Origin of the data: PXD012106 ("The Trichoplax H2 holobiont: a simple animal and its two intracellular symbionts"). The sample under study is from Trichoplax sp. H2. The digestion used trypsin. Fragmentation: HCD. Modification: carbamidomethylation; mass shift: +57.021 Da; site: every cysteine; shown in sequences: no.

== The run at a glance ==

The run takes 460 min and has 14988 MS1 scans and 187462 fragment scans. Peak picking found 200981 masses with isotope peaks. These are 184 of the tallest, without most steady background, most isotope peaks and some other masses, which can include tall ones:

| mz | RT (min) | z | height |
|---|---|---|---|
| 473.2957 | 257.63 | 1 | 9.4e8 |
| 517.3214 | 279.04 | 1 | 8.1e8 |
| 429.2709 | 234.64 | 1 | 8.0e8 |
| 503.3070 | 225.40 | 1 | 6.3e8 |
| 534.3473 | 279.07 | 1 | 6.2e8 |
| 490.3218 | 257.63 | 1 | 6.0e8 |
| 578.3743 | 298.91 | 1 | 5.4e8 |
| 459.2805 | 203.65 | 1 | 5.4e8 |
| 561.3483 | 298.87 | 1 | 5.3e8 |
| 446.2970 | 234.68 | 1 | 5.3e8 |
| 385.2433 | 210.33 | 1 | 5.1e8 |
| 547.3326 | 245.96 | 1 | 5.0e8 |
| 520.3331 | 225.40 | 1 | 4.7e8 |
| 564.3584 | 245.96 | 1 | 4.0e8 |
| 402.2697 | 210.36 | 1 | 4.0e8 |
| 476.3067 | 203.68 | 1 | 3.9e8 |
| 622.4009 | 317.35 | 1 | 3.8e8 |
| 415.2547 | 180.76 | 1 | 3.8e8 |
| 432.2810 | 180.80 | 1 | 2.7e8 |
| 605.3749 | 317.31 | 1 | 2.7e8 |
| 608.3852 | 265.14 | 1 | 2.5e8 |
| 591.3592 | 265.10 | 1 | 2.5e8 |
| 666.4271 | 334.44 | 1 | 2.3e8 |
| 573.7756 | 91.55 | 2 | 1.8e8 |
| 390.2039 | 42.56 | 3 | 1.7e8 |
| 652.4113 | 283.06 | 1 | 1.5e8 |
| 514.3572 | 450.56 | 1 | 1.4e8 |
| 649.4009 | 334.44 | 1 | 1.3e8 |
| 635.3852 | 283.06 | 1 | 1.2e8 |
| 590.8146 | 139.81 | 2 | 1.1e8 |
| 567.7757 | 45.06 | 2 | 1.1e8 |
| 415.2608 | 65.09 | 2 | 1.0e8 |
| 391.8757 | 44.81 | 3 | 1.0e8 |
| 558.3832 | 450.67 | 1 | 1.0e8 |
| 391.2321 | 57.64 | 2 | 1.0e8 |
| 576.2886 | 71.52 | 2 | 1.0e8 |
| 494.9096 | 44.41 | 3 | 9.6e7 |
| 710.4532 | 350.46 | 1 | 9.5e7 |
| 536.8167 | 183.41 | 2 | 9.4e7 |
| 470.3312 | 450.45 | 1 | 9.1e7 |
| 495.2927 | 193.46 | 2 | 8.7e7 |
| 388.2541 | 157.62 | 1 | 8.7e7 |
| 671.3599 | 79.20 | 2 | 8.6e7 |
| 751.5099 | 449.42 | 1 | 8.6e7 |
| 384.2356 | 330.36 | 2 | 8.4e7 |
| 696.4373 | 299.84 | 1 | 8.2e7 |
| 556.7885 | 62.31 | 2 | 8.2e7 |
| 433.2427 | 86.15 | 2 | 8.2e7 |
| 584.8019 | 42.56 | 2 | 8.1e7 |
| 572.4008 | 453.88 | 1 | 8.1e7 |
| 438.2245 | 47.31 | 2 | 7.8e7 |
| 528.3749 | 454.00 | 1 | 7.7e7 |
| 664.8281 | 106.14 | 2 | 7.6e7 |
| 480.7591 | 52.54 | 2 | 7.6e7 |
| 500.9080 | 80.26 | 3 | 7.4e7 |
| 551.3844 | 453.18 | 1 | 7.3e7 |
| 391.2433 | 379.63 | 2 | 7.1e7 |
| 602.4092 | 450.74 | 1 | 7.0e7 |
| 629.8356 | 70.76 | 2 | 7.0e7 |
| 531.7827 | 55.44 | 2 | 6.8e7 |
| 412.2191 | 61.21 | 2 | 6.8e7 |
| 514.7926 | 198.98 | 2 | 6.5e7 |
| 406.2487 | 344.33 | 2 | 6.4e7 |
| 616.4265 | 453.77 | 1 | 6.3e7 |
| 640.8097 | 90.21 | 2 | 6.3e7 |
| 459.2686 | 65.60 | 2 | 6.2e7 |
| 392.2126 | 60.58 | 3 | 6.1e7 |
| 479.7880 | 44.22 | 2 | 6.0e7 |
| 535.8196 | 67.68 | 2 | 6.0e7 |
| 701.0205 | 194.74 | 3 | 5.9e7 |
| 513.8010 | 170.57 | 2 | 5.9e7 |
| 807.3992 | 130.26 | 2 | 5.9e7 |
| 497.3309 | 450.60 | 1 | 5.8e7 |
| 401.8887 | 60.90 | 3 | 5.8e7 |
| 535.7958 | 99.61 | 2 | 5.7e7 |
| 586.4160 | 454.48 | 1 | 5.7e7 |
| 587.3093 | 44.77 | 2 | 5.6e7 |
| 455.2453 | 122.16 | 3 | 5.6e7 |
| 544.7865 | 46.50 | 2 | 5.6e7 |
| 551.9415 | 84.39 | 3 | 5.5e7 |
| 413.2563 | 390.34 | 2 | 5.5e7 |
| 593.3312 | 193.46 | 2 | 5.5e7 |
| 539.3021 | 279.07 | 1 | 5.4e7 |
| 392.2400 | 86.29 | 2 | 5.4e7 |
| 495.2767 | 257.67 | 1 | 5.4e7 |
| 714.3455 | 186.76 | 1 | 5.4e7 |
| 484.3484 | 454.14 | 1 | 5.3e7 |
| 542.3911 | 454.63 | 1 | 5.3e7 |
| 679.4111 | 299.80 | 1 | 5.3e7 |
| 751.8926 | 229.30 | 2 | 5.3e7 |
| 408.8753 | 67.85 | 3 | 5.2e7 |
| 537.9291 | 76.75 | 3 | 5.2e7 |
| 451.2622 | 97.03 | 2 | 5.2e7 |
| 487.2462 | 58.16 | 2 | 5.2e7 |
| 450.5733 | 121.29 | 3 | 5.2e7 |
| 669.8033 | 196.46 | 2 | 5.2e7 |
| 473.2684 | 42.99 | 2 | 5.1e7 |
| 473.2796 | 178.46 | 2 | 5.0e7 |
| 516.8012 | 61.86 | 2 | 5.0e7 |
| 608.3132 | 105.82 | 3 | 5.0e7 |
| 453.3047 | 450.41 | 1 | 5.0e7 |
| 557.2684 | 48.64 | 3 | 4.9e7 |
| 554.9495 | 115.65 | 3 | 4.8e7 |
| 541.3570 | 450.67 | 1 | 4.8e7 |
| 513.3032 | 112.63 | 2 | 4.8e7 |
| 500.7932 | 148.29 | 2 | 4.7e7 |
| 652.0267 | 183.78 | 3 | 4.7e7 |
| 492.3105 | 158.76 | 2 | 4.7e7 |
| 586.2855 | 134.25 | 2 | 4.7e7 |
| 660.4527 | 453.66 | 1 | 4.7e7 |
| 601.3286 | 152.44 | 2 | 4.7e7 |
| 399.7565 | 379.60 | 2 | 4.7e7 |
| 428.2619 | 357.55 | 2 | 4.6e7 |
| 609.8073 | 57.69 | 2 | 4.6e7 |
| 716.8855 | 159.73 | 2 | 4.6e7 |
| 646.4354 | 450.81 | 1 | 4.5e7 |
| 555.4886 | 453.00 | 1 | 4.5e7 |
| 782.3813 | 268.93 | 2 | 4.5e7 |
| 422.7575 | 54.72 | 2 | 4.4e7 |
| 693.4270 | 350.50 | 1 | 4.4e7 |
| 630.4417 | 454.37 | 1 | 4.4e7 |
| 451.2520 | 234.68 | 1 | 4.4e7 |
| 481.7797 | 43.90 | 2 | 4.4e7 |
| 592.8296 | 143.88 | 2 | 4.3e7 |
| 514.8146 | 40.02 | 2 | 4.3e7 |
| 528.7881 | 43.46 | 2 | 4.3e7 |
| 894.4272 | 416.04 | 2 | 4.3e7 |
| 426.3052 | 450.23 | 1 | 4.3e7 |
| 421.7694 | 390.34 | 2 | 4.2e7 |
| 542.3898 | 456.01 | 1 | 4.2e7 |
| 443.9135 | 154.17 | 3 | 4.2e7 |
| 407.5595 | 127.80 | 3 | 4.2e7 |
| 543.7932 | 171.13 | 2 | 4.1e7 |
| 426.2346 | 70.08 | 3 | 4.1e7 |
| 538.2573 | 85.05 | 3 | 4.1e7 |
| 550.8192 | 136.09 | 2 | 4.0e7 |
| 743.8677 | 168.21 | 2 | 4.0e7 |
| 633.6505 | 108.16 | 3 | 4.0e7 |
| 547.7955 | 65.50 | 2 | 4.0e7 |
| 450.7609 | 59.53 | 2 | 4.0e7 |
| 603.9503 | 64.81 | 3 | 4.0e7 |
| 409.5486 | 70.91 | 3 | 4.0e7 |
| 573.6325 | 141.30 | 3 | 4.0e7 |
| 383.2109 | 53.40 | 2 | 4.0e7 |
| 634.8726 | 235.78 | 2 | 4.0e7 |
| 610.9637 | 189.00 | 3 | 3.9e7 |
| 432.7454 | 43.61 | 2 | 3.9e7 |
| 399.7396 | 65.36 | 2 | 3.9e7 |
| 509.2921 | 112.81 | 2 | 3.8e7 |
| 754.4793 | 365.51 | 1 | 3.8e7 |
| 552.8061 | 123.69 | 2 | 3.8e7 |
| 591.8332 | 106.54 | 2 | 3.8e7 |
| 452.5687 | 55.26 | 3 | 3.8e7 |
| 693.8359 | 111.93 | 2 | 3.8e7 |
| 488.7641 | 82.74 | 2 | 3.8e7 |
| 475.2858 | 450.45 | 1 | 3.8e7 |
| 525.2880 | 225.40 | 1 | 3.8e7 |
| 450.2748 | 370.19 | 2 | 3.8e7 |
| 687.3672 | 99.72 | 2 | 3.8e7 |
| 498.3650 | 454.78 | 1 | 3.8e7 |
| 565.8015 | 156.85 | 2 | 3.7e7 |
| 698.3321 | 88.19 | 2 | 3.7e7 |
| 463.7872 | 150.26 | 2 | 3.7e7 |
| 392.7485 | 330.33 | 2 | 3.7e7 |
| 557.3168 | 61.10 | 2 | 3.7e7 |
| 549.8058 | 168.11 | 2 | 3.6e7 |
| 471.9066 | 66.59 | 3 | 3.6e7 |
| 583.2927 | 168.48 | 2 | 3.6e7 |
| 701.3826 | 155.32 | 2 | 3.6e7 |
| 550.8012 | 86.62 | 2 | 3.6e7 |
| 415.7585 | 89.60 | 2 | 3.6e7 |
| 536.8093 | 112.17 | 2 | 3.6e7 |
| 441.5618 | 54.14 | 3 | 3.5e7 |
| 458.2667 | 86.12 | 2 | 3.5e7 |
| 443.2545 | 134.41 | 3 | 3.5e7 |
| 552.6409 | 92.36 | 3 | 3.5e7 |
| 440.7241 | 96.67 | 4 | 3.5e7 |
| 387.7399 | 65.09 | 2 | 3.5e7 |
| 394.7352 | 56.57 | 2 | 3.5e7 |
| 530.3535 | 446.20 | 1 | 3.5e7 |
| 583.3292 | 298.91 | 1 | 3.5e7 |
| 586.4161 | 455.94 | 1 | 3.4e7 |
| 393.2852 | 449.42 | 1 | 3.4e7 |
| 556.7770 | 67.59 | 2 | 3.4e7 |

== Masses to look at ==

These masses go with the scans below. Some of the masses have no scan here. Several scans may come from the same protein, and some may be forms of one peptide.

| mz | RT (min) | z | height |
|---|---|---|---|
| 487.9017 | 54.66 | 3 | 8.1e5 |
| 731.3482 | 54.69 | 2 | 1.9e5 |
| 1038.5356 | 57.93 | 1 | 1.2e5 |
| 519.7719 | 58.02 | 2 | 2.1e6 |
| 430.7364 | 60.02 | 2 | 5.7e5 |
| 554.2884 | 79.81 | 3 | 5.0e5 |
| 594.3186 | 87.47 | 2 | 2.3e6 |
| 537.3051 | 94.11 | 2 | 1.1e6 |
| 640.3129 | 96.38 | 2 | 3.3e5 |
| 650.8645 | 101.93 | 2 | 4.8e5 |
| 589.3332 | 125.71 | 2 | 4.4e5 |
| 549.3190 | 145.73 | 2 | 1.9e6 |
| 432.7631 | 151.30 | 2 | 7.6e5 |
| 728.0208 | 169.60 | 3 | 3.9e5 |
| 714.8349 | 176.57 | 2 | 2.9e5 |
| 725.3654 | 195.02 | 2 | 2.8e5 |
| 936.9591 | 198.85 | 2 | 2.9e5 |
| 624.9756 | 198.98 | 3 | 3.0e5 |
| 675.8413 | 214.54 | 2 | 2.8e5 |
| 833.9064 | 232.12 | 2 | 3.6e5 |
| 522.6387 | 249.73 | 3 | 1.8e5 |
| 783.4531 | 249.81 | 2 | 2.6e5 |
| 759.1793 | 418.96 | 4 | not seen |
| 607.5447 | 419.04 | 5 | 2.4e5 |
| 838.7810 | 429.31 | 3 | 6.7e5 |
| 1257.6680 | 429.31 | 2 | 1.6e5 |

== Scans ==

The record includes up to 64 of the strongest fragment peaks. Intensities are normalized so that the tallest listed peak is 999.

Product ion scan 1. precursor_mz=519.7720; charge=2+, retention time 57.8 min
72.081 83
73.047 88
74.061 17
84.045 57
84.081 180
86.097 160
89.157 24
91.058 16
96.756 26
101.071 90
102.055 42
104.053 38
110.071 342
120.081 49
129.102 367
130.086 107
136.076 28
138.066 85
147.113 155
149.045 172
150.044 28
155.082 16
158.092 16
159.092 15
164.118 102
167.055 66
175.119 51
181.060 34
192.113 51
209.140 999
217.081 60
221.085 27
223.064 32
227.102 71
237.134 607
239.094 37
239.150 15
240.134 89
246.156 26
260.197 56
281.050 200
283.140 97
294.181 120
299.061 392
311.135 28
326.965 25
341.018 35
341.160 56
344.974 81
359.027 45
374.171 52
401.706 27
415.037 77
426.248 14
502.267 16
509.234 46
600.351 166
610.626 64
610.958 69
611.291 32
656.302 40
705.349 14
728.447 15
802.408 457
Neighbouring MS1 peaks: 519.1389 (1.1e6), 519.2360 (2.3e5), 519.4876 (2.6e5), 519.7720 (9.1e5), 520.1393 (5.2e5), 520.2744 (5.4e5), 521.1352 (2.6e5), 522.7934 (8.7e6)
What each peak is:
  72.081 imm V
  84.045 imm E-18
  84.081 imm K-17
  101.071 imm Q
  102.055 imm E
  110.071 imm H
  120.081 imm F
  129.102 y1-18
  130.086 y1-17
  147.113 y1
  155.082 int. PG
  209.140 a2
  227.102 int. PE
  237.134 b2
  283.140 int. PGQ
  294.181 y2
  374.171 int. PEF
  401.706 y7^2
  502.267 y4-18
  509.234 int. PGQPE
  656.302 int. PGQPEF
  705.349 y6
  802.408 y7
Interpretation: HVPGQPEFK (0.95)

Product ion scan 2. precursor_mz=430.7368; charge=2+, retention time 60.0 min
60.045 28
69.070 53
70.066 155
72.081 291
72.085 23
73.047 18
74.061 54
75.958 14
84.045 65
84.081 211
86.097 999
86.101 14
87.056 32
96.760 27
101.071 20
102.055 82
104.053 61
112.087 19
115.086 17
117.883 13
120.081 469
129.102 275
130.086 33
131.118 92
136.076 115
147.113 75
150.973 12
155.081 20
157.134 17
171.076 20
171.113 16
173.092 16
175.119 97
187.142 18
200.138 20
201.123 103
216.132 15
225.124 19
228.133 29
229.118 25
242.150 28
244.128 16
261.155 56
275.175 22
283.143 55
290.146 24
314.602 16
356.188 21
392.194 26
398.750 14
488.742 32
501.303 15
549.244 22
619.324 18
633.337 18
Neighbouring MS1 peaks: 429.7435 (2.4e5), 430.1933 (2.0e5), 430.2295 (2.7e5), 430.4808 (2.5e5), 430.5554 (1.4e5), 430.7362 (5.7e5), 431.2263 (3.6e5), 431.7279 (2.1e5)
What each peak is:
  84.045 imm Q-17
  84.081 imm K-17
  86.097 imm L/I
  87.056 imm N
  101.071 imm Q
  104.053 imm M
  129.102 y1-18
  130.086 y1-17
  147.113 y1
  225.124 b2-17
  242.150 b2
  244.128 y2-17
  261.155 y2
  356.188 b3
  392.194 y3
  619.324 y5
Interpretation: IQNIMNK (0.50)

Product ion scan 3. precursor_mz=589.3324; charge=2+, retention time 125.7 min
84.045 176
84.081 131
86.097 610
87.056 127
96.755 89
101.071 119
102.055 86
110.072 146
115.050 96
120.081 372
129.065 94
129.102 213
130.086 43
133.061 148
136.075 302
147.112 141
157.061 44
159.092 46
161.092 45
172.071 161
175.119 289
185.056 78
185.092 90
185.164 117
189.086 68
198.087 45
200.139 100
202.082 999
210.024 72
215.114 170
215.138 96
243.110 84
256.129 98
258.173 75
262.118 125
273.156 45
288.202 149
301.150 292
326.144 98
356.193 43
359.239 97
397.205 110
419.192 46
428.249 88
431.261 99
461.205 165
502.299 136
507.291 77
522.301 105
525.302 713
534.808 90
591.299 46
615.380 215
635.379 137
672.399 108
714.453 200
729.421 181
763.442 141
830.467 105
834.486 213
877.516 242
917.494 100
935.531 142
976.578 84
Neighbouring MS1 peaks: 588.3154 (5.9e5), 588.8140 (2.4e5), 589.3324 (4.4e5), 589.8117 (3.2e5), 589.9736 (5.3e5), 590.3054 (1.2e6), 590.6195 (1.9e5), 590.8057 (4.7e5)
What each peak is:
  84.045 imm Q-17
  84.081 imm K-17
  86.097 imm L/I
  87.056 imm N
  101.071 imm Q
  129.102 y1-18
  130.086 y1-17
  136.075 imm Y
  147.112 y1
  185.056 b2-17
  202.082 b2
  273.156 a3
  301.150 b3
  356.193 int. AGQV
  431.261 y4
  502.299 y5
  615.380 y6
  714.453 y7
  877.516 y8
  976.578 y9
Interpretation: SNVYVIAGQVK (0.99)
Probable second peptide in the scan: GGGATAQLYAIR, 2+, precursor 589.32. Ions: b2 115.050, b3 172.071, y1 175.119, b4 243.110, y2 288.202, y3 359.239, y4 522.301, y6 763.442, y7 834.486, y8 935.531

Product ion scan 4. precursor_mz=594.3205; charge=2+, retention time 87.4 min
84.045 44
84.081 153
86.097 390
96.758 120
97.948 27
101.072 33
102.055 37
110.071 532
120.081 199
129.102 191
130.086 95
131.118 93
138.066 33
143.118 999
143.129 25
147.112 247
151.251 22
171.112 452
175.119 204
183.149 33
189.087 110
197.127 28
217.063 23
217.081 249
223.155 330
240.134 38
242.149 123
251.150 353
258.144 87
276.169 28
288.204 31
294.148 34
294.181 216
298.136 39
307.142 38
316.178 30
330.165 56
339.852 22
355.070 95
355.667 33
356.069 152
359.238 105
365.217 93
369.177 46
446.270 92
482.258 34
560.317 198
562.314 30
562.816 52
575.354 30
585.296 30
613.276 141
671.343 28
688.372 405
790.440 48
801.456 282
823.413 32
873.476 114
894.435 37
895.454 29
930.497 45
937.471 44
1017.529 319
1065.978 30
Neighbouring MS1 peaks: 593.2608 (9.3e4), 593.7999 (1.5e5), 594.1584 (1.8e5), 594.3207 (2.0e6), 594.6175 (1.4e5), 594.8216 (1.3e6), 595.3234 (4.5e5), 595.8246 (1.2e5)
What each peak is:
  84.045 imm E-18
  86.097 imm L/I
  101.072 imm Q
  102.055 imm E
  143.118 a2
  171.112 b2
  175.119 y1
  189.087 int. SE-28
  217.081 int. SE
  240.134 b3-18
  242.149 int. LQ
  258.144 b3
  288.204 y2
  330.165 int. SEL
  359.238 y3
  369.177 b4-18
  446.270 y4
  482.258 b5-18
  560.317 y5
  671.343 y6-17
  688.372 y6
  801.456 y7
  930.497 y8
  1017.529 y9
Interpretation: AVSELQNSAIR (0.99)

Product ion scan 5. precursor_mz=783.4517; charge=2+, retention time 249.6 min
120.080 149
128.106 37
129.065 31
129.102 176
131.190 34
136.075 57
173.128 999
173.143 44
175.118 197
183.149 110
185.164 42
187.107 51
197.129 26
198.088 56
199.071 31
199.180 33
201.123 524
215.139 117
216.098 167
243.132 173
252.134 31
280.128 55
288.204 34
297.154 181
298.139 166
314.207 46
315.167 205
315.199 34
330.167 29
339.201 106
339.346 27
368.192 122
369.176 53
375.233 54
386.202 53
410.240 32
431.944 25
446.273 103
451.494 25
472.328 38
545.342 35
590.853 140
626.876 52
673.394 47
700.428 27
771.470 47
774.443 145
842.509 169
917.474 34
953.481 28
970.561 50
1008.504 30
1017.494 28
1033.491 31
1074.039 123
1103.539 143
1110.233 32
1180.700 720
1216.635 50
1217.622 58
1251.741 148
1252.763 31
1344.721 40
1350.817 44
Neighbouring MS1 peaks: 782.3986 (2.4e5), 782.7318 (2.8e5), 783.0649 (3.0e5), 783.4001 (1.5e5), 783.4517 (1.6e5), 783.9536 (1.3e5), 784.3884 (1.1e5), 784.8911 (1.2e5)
What each peak is:
  175.118 y1
  187.107 int. SV
  198.088 b2-18
  199.071 b2-17
  216.098 b2
  288.204 y2
  297.154 b3-18
  298.139 b3-17
  315.167 b3
  339.201 int. PLQ
  368.192 b4-18
  369.176 b4-17
  386.202 b4
  410.240 int. APLQ
  472.328 y4
  590.853 y11^2
  700.428 y6
  771.470 y7
  774.443 precursor-18^2
  842.509 y8
  970.561 y9
  1180.700 y11
  1251.741 y12
  1350.817 y13
Interpretation: QSVAPLQAAEVAIIR (0.99)
Probable second peptide in the scan: TVLESLDDEKLADNEQVASLR, 3+, precursor 782.40. Ions: b2 201.123, b3 314.207, y3 375.233, y4 446.273, y5 545.342, y6 673.394

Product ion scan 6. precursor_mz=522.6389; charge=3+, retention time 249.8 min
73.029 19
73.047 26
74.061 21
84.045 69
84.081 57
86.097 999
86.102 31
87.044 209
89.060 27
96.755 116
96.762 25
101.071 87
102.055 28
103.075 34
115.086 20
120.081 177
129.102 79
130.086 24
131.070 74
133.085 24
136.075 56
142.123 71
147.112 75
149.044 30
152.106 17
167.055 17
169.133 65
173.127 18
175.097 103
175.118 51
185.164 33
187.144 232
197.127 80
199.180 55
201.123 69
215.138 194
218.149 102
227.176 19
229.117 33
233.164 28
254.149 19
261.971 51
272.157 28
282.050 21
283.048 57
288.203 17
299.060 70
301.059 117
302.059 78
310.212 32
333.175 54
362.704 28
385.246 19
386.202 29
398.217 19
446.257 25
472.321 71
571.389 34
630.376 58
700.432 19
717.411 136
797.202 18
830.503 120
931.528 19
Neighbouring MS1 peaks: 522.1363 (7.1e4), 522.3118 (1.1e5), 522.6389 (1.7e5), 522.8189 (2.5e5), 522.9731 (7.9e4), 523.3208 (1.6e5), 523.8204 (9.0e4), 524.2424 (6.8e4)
The same neutral mass as scan 5, at another charge and at about the same time. The peaks in common include that scan's b4, y1, y2, y4 and y6.
What each peak is:
  84.045 imm E-18
  86.097 imm L/I
  101.071 a1
  102.055 imm E
  175.118 y1
  288.203 y2
  386.202 b4
  472.321 y4
  571.389 y5
  700.432 y6
Interpretation: QSVAPLQAAEVAIIR (0.90)
Probable second peptide in the scan: LTLSALIDAK, 2+, precursor 522.82. Ions: y1 147.112, b2 215.138, y2 218.149, y3 333.175, y4 446.257, y6 630.376, y7 717.411

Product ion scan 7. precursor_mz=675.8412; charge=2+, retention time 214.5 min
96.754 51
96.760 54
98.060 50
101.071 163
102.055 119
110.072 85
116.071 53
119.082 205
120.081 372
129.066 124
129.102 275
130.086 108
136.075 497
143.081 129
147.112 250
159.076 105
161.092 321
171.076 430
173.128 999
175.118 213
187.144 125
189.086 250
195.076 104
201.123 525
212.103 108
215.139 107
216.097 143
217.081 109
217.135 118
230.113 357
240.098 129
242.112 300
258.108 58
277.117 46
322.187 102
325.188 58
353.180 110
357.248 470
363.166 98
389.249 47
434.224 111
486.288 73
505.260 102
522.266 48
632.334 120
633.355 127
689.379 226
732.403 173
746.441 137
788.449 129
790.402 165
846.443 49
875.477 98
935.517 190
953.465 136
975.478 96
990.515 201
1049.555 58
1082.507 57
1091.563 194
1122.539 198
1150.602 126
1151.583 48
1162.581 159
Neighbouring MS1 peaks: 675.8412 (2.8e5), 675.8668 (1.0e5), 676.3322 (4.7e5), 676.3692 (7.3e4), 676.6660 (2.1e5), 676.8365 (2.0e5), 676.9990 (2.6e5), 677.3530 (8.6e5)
What each peak is:
  102.055 imm E
  120.081 imm F
  129.102 y1-18
  130.086 y1-17
  147.112 y1
  161.092 a2
  171.076 b2-18
  189.086 b2
  242.112 b3-18
  357.248 y3
  486.288 y4
  633.355 y5
  746.441 y6
  875.477 y7
  990.515 y8
  1091.563 y9
  1162.581 y10
Interpretation: TSATDELFEPLK (0.99)
Probable second peptide in the scan: EQIMTQTIEYGTGADTLR, 3+, precursor 676.33. Ions: y1 175.118, b2 258.108, y3 389.249, y6 632.334, y8 790.402, y9 953.465, y10 1082.507

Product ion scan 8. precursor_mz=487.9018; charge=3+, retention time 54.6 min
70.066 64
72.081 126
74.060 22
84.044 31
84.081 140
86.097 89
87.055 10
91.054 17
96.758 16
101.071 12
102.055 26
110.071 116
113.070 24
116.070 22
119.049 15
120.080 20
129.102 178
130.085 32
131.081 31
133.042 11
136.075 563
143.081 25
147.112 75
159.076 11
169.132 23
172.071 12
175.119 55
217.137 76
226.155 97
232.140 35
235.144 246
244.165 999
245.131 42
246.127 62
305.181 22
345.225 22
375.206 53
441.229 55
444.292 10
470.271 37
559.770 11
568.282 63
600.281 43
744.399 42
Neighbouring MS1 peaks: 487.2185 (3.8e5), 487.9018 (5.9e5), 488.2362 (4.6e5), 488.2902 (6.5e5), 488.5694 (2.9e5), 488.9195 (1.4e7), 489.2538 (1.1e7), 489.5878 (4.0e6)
What each peak is:
  72.081 imm V
  84.044 imm E-18
  86.097 imm L/I
  87.055 imm N
  102.055 imm E
  110.071 imm H
  136.075 imm Y
  175.119 y1
  232.140 y2
  235.144 a2
  245.131 b2-18
  345.225 y3
  441.229 y8^2
  444.292 y4
  568.282 y11-64^2
  600.281 y11^2
  744.399 y7
Interpretation: YVGNM[Oxidation]HGNEVIGR (0.99)

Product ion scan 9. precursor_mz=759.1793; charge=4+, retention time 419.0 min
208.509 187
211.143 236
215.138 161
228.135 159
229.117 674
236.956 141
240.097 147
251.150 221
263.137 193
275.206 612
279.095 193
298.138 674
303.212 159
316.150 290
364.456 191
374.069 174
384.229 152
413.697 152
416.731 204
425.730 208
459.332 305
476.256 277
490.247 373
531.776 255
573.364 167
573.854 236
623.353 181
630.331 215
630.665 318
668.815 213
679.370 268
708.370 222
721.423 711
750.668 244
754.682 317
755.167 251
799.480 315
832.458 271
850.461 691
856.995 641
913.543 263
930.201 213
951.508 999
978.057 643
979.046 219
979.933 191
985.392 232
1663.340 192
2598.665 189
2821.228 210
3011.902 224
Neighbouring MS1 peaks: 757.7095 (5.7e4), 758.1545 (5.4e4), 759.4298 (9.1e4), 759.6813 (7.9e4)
What each peak is:
  211.143 int. PL
  229.117 b2
  251.150 int. IH
  275.206 y2
  298.138 b3-18
  316.150 b3
  416.731 y7-18^2
  425.730 y7^2
  459.332 y4
  476.256 y8^2
  531.776 y9-17^2
  630.331 y16^3
  630.665 y16^3 isotope
  679.370 b6
  721.423 y6
  754.682 precursor-18^4
  799.480 b14^2
  832.458 y7-18
  850.461 y7
  856.995 b15^2
  913.543 b16^2
  951.508 y8
  978.057 b17^2
Interpretation: DISIHLKPLKPLLEDLEQTEFDAIKK (0.99)

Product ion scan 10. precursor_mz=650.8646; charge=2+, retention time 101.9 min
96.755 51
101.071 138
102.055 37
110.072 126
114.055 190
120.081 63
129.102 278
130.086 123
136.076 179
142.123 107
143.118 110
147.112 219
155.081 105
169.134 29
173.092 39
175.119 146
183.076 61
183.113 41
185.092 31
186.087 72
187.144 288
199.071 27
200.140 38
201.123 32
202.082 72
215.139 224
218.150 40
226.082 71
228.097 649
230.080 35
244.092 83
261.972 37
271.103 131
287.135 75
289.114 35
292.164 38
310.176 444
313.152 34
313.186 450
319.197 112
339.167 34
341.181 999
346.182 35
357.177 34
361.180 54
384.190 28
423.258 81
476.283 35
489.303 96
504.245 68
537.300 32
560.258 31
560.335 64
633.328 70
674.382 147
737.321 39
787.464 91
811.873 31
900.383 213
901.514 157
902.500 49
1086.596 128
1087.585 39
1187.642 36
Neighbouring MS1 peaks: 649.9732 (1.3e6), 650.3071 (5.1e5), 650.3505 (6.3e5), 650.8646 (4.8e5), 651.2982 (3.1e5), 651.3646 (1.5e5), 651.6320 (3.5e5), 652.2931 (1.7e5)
What each peak is:
  101.071 imm Q
  129.102 y1-18
  130.086 y1-17
  147.112 y1
  187.144 a2
  200.140 y2-18
  201.123 y2-17
  215.139 b2
  218.150 y2
  287.135 int. TGQ
  319.197 y3
  489.303 y5
  560.335 y6
  674.382 y7
  787.464 y8
  901.514 y9
  1086.596 y11
  1187.642 y12
Interpretation: ITGQNLNAGLTAK (0.99)

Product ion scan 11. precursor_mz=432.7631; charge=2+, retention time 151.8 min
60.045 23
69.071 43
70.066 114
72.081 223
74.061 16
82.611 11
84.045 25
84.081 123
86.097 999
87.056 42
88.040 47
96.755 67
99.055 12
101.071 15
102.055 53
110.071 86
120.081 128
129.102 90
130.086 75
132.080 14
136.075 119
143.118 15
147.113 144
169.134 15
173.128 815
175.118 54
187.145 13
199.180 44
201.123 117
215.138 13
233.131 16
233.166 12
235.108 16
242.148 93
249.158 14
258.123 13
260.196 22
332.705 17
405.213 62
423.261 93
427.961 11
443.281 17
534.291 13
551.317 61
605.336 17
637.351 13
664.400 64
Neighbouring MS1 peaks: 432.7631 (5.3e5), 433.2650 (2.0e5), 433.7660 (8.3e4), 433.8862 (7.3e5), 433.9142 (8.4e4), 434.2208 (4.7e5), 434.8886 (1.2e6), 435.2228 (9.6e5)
What each peak is:
  60.045 a1
  84.045 imm Q-17
  84.081 imm K-17
  86.097 imm L/I
  101.071 imm Q
  129.102 y1-18
  130.086 y1-17
  136.075 imm Y
  147.113 y1
  173.128 a2
  201.123 b2
  242.148 int. IQ
  260.196 y2
  332.705 y5^2
  405.213 int. IQY
  423.261 y3
  534.291 y4-17
  551.317 y4
  605.336 b5
  664.400 y5
Interpretation: SLIQYIK (0.98)

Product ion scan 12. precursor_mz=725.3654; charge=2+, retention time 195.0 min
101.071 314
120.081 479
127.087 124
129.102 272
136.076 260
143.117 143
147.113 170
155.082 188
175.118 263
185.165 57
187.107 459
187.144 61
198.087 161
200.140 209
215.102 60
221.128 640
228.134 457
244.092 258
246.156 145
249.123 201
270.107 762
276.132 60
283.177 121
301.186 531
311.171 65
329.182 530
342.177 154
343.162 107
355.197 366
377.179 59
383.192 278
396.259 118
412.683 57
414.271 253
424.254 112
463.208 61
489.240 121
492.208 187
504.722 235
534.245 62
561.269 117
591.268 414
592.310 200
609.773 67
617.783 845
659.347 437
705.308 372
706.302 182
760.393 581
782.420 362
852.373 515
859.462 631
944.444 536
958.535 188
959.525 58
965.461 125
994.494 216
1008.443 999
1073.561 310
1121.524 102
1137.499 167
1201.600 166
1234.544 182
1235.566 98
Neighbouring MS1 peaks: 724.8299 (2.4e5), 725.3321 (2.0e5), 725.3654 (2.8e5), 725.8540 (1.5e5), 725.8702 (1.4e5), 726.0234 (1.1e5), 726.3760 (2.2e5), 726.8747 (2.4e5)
What each peak is:
  101.071 imm Q
  120.081 imm F
  175.118 y1
  221.128 a2
  246.156 y2
  249.123 b2
  343.162 int. QDV
  377.179 b3
  489.240 y4
  492.208 b4
  591.268 b5
  592.310 y11-18^2
  659.347 y6
  760.393 y7
  859.462 y8
  958.535 y9
  1073.561 y10
Interpretation: TFQDVVTGLNEAR (0.90)
Probable second peptide in the scan: DVPGDIFNGACQR, 2+, precursor 724.83. Ions: b2 215.102, y3 463.208, y4 534.245, y6 705.308, y7 852.373, y8 965.461

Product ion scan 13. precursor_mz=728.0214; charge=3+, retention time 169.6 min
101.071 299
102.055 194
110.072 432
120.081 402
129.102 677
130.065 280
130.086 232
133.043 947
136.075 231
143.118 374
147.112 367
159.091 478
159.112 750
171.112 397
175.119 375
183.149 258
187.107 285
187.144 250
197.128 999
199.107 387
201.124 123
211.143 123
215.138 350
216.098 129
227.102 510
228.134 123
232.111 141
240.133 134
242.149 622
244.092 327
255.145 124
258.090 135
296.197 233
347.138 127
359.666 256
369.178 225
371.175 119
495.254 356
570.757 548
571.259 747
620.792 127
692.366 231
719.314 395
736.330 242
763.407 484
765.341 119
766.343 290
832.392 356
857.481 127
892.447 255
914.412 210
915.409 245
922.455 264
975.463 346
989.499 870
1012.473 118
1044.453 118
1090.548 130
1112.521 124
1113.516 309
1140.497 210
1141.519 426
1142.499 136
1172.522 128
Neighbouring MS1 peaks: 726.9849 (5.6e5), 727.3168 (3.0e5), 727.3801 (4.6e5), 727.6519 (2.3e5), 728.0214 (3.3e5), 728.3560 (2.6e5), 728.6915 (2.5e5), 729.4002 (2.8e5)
What each peak is:
  101.071 a1
  102.055 imm E
  110.072 imm H
  120.081 imm F
  175.119 y1
  242.149 b2
  359.666 b6-18^2
  495.254 y8^2
  692.366 y5
  719.314 b6-17
  736.330 b6
  763.407 y6
  832.392 b7-17
  892.447 y7
  989.499 y8
  1090.548 y9
Interpretation: QLDHQNIQDTPEAQEIFR (0.90)

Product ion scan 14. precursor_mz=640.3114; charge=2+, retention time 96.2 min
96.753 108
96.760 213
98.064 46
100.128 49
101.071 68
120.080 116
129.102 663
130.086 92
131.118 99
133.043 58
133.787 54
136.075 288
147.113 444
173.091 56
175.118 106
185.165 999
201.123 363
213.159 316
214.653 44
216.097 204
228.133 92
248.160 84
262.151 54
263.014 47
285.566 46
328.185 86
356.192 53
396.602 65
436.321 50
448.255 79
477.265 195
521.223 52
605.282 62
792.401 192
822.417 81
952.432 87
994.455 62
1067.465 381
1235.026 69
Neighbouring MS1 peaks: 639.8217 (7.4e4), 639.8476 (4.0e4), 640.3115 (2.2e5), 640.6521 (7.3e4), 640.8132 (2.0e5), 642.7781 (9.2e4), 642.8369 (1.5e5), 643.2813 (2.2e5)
What each peak is:
  101.071 imm Q
  129.102 y1-18
  130.086 y1-17
  133.043 imm C(cam)
  147.113 y1
  185.165 a2
  201.123 int. SI
  213.159 b2
  248.160 y2
  328.185 b3
  477.265 y4
  792.401 y7
  952.432 y8
  1067.465 y9
Interpretation: VLDCDSITQTK (0.99)

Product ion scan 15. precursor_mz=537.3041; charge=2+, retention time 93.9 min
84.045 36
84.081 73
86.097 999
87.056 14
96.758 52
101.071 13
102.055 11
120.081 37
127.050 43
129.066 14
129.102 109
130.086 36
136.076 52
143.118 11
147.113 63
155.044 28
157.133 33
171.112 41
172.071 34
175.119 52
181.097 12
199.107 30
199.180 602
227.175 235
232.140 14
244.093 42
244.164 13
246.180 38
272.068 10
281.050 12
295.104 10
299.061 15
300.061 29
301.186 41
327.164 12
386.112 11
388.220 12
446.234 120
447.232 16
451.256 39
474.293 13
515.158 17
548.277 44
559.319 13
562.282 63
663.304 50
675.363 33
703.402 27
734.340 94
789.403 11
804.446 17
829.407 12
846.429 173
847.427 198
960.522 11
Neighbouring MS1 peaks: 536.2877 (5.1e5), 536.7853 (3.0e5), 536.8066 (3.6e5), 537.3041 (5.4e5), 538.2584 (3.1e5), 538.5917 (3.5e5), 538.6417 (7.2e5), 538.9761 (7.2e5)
What each peak is:
  84.081 imm K-17
  86.097 imm L/I
  87.056 imm N
  129.102 y1-18
  130.086 y1-17
  143.118 int. IG-28
  147.113 y1
  171.112 int. IG
  172.071 int. GN
  199.180 a2
  227.175 b2
  244.164 y2
  301.186 y3
  388.220 y4
  562.282 y6
  675.363 y7
  789.403 y8
  829.407 y9-17
  846.429 y9
  847.427 y9 isotope
Interpretation: LIGNLSSSGPK as its M+1 isotope (0.90)

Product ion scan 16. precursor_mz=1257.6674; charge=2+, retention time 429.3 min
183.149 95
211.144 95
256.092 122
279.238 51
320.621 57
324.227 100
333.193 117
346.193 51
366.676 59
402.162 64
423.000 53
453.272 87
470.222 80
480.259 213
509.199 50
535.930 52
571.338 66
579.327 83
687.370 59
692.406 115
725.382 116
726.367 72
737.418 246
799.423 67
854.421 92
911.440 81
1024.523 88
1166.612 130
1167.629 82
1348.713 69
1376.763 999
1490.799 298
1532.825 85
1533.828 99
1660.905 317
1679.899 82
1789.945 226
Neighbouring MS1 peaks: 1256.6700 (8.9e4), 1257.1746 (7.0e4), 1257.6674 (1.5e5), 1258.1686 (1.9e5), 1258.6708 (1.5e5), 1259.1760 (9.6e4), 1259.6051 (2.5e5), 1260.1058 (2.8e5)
What each peak is:
  183.149 int. PL-28
  211.144 int. PL
  256.092 b3-18
  324.227 int. PLL
  333.193 y2
  402.162 b4
  453.272 int. PLLE
  480.259 y3
  579.327 y4
  687.370 int. PFTEIV
  692.406 y5
  725.382 b7
  854.421 b8
  911.440 b9
  1024.523 b10
  1166.612 y9
  1348.713 b13
  1376.763 y11
  1490.799 y12
  1660.905 y14
  1789.945 y15
Interpretation: DSAQPLLEGLNPLPFTEIVFWK (0.99)

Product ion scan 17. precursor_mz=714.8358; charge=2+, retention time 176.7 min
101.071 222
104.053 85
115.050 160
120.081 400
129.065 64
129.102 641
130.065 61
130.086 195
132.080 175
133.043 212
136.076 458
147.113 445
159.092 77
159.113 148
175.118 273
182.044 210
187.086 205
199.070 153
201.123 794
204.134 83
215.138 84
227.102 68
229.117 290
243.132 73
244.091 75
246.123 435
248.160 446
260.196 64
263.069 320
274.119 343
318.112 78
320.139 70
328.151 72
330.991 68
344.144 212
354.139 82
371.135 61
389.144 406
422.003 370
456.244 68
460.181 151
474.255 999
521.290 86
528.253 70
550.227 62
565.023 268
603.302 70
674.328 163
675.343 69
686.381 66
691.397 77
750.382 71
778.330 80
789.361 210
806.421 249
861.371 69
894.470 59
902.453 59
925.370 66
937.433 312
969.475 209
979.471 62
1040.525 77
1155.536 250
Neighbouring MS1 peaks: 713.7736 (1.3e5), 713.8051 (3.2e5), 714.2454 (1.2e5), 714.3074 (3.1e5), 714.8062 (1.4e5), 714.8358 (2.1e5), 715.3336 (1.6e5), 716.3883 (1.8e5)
What each peak is:
  129.102 y1-18
  130.086 y1-17
  136.076 imm Y
  147.113 y1
  159.092 imm W
  246.123 a2
  274.119 b2
  371.135 b3-18
  389.144 b3
  460.181 b4
  521.290 y5
  691.397 y7
  806.421 y8
  969.475 y9
  1040.525 y10
  1155.536 y11
Interpretation: SWDAYN[Deamidated]GLSSTVK (0.98)

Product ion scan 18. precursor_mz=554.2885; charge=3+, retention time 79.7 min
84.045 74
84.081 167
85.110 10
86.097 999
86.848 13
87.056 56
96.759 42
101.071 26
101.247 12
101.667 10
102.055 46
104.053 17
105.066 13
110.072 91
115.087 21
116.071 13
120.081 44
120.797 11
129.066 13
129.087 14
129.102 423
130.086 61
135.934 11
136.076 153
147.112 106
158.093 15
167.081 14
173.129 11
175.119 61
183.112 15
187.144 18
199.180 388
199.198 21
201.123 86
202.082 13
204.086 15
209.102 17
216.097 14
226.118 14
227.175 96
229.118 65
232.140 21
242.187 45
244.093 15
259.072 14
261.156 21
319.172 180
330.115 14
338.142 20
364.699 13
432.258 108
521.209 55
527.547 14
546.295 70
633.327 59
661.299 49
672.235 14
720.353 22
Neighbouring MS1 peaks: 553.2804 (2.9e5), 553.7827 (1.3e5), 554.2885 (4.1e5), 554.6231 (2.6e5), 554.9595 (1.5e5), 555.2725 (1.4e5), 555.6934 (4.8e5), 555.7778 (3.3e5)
What each peak is:
  84.045 imm E-18
  84.081 imm K-17
  86.097 imm L/I
  87.056 imm N
  102.055 imm E
  158.093 y1-17
  173.129 int. IS-28
  175.119 y1
  183.112 int. IS-18
  199.180 a2
  201.123 int. IS
  202.082 int. SN
  216.097 int. NE-28
  227.175 b2
  232.140 y2
  242.187 int. LK
  244.093 int. NE
  319.172 y3
  432.258 y4
  546.295 y5
  633.327 y6
  661.299 y12^2
  720.353 y7
Interpretation: IILKNEDDSSNISGR (0.99)

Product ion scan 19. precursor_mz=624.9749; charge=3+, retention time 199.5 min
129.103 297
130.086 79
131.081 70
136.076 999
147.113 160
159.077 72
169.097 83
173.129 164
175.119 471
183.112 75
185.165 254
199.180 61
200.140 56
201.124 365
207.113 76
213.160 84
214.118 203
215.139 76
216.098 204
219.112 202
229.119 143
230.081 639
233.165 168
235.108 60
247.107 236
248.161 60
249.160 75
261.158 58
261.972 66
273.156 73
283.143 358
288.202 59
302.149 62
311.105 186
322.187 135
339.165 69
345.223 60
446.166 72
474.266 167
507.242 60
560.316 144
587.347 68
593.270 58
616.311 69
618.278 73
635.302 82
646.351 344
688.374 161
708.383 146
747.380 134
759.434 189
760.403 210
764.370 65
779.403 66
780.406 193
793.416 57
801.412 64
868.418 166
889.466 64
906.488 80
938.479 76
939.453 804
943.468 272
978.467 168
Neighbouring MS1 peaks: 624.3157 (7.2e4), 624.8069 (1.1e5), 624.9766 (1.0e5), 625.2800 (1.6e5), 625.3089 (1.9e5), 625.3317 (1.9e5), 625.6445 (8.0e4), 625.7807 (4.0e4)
What each peak is:
  175.119 y1
  216.098 b2
  288.202 y2
  345.223 y3
  474.266 y4
  587.347 y5
  747.380 y6
Interpretation: SQLGLPASENECIEGIR (0.90)

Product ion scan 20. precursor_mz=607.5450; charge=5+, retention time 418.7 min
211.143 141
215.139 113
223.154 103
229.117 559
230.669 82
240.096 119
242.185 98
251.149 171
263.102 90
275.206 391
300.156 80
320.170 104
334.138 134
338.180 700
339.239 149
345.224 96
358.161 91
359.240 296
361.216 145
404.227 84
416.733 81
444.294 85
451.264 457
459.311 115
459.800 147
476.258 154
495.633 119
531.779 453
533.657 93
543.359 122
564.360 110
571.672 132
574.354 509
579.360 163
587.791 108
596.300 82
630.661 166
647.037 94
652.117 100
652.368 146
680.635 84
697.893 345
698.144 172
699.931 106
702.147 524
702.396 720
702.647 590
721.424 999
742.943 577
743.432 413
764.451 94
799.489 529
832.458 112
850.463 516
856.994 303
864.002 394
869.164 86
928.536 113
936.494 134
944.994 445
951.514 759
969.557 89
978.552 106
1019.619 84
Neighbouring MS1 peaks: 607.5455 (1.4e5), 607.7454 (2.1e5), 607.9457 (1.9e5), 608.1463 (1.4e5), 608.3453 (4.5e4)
Same neutral mass as scan 9, at another charge and at about the same time. The peaks in common include that scan's b2, b14^2, b15^2, y2, y6, y7, y8 and y8^2.
What each peak is:
  211.143 int. PL
  223.154 int. IH-28
  229.117 b2
  242.185 int. LK
  251.149 int. IH
  263.102 int. FD
  275.206 y2
  300.156 int. DAI
  320.170 int. SIH-18
  334.138 int. FDA
  338.180 int. SIH
  339.239 int. LKP
  358.161 int. LED
  361.216 y6^2
  416.733 y7-18^2
  451.264 int. ISIH
  476.258 y8^2
  531.779 y9-17^2
  571.672 b15^3
  574.354 y5
  596.300 y10-17^2
  652.368 b17^3
  721.424 y6
  799.489 b14^2
  832.458 y7-18
  850.463 y7
  856.994 b15^2
  869.164 y22^3
  936.494 y16-17^2
  944.994 y16^2
  951.514 y8
  969.557 b17-17^2
Interpretation: DISIHLKPLKPLLEDLEQTEFDAIKK (0.90)

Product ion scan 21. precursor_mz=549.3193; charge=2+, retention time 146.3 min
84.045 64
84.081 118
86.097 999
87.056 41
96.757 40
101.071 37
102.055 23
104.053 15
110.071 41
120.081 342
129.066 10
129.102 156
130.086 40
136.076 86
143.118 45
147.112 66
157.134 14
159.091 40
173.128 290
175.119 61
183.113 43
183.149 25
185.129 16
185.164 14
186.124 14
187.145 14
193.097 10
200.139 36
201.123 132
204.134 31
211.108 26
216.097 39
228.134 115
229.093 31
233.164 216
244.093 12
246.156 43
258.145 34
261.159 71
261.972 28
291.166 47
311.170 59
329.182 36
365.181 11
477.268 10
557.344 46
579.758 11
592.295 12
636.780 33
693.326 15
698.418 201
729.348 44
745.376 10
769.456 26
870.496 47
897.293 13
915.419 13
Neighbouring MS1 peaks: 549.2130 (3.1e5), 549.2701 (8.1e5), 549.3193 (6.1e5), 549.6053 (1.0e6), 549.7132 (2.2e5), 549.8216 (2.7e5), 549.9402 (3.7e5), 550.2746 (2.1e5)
What each peak is:
  84.045 imm E-18
  86.097 imm L/I
  87.056 imm N
  102.055 imm E
  175.119 y1
  200.139 a2
  211.108 b2-17
  216.097 int. NT
  228.134 b2
  246.156 y2
  311.170 b3-18
  329.182 b3
  698.418 y6
  769.456 y7
  870.496 y8
Interpretation: INTAPLLEAR (0.99)
Probable second peptide in the scan: IFINNEWHDSVSGK, 3+, precursor 549.27. Ions: y1 147.112, y2 204.134, b2 261.159, y3 291.166, y5 477.268, y6 592.295, y7 729.348

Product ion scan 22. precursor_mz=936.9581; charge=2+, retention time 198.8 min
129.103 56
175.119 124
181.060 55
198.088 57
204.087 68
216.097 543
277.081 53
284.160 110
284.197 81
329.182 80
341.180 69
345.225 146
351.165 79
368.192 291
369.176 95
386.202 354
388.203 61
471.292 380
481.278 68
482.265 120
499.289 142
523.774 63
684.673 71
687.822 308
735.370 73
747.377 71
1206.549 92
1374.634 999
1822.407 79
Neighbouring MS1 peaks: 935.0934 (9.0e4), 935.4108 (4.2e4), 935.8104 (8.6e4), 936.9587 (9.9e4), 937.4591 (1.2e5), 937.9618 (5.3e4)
The same neutral mass as scan 19, in a different charge state. Shared peaks include scan 19's b2, y1, y3 and y6.
What each peak is:
  175.119 y1
  198.088 b2-18
  216.097 b2
  284.197 int. LGL
  329.182 b3
  345.225 y3
  368.192 b4-18
  369.176 b4-17
  386.202 b4
  471.292 a5
  481.278 b5-18
  482.265 b5-17
  499.289 b5
  687.822 y12^2
  747.377 y6
  1206.549 y10
  1374.634 y12
Interpretation: SQLGLPASENECIEGIR (0.99)

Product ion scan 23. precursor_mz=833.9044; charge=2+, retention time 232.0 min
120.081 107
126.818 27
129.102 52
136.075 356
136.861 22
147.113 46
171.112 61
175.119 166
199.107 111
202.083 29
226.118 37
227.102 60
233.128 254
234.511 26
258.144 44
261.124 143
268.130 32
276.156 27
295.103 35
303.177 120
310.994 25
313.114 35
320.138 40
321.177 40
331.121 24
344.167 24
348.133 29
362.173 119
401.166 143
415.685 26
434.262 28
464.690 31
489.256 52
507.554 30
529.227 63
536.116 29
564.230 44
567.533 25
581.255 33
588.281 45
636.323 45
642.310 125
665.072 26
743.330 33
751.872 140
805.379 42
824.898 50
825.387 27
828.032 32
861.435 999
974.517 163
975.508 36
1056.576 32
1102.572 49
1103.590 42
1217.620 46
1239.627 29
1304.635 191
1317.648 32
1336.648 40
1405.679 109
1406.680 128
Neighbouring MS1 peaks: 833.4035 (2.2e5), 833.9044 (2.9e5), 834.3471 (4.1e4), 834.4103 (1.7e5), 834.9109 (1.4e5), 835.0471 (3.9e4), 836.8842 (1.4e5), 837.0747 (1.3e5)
What each peak is:
  120.081 imm F
  136.075 imm Y
  171.112 int. PT-28
  175.119 y1
  199.107 int. PT
  226.118 int. PQ
  233.128 a2
  261.124 b2
  303.177 y2
  362.173 b3
  401.166 int. PTSD
  489.256 y3
  529.227 int. PTSDQ
  564.230 b5
  636.323 y4
  642.310 int. PTSDQL
  751.872 y12^2
  805.379 b7
  824.898 precursor-17^2
  861.435 y6
  974.517 y7
  1102.572 y8
  1304.635 y10
  1405.679 y11
  1406.680 y11 isotope
Interpretation: YPTSDQLPQFWQR as its M+1 isotope (0.99)

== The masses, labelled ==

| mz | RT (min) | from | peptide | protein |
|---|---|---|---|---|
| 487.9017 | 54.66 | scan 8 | YVGNM[Oxidation]HGNEVIGR | Peptidase M14 domain-containing protein (B3SAM2) |
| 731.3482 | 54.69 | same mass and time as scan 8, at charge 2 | YVGNM[Oxidation]HGNEVIGR | Peptidase M14 domain-containing protein (B3SAM2) |
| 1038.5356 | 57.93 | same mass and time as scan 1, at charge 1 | HVPGQPEFK | Peptidase M14 domain-containing protein (B3SAM2) |
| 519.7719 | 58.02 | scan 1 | HVPGQPEFK | Peptidase M14 domain-containing protein (B3SAM2) |
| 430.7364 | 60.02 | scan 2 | IQNIMNK (uncertain) | AAA+ ATPase domain-containing protein (B3RPT9), if the peptide is right |
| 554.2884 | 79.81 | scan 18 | IILKNEDDSSNISGR | Sema domain-containing protein (B3RWZ9) |
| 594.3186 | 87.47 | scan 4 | AVSELQNSAIR | AAA+ ATPase domain-containing protein (B3RPT9) |
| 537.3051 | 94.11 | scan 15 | LIGNLSSSGPK as its M+1 isotope | Aldehyde dehydrogenase domain-containing protein (B3RP30) |
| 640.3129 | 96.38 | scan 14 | VLDCDSITQTK | Sema domain-containing protein (B3RWZ9) |
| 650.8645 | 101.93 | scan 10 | ITGQNLNAGLTAK | Sema domain-containing protein (B3RWZ9) |
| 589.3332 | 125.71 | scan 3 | SNVYVIAGQVK | AAA+ ATPase domain-containing protein (B3RPT9) |
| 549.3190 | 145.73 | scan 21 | INTAPLLEAR | AAA+ ATPase domain-containing protein (B3RPT9) |
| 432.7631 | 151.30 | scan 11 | SLIQYIK | Peptidase M14 domain-containing protein (B3SAM2) |
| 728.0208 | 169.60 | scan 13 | QLDHQNIQDTPEAQEIFR | AAA+ ATPase domain-containing protein (B3RPT9) |
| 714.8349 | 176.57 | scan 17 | SWDAYN[Deamidated]GLSSTVK | AAA+ ATPase domain-containing protein (B3RPT9) |
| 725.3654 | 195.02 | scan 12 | TFQDVVTGLNEAR | AAA+ ATPase domain-containing protein (B3RPT9) |
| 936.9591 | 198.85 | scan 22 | SQLGLPASENECIEGIR | Uncharacterized protein (B3RTX0) |
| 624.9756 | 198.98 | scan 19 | SQLGLPASENECIEGIR | Uncharacterized protein (B3RTX0) |
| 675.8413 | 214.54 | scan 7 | TSATDELFEPLK | AAA+ ATPase domain-containing protein (B3RPT9) |
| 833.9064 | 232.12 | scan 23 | YPTSDQLPQFWQR as its M+1 isotope | Peptidase M14 domain-containing protein (B3SAM2) |
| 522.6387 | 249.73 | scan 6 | QSVAPLQAAEVAIIR | AAA+ ATPase domain-containing protein (B3RPT9) |
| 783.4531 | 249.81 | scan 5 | QSVAPLQAAEVAIIR | AAA+ ATPase domain-containing protein (B3RPT9) |
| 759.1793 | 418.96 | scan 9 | DISIHLKPLKPLLEDLEQTEFDAIKK | AAA+ ATPase domain-containing protein (B3RPT9) |
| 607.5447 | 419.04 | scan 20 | DISIHLKPLKPLLEDLEQTEFDAIKK | AAA+ ATPase domain-containing protein (B3RPT9) |
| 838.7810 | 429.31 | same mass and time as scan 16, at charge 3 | DSAQPLLEGLNPLPFTEIVFWK | AAA+ ATPase domain-containing protein (B3RPT9) |
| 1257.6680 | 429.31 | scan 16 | DSAQPLLEGLNPLPFTEIVFWK | AAA+ ATPase domain-containing protein (B3RPT9) |

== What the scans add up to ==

- Scans 1, 8, 11 and 23: 4 peptides of Peptidase M14 domain-containing protein (TRIADDRAFT_36680, B3SAM2, Trichoplax adhaerens). These scans cover residues 49-70, 273-285 and 289-295 of its 416 residues.
- Scans 3, 4, 5, 6, 7, 9, 12, 13, 16, 17, 20 and 21: 10 peptides of AAA+ ATPase domain-containing protein (TRIADDRAFT_20411, B3RPT9, Trichoplax adhaerens). These scans cover residues 150-160, 211-232, 271-309, 608-625, 894-903, 1139-1150, 1190-1204, 1332-1344 and 1352-1362 of its 4464 residues. Scan 2 may belong here too.
- Scans 10, 14 and 18: 3 peptides of Sema domain-containing protein (TRIADDRAFT_56943, B3RWZ9, Trichoplax adhaerens). These scans cover residues 876-888, 1436-1446 and 1483-1497 of its 1802 residues.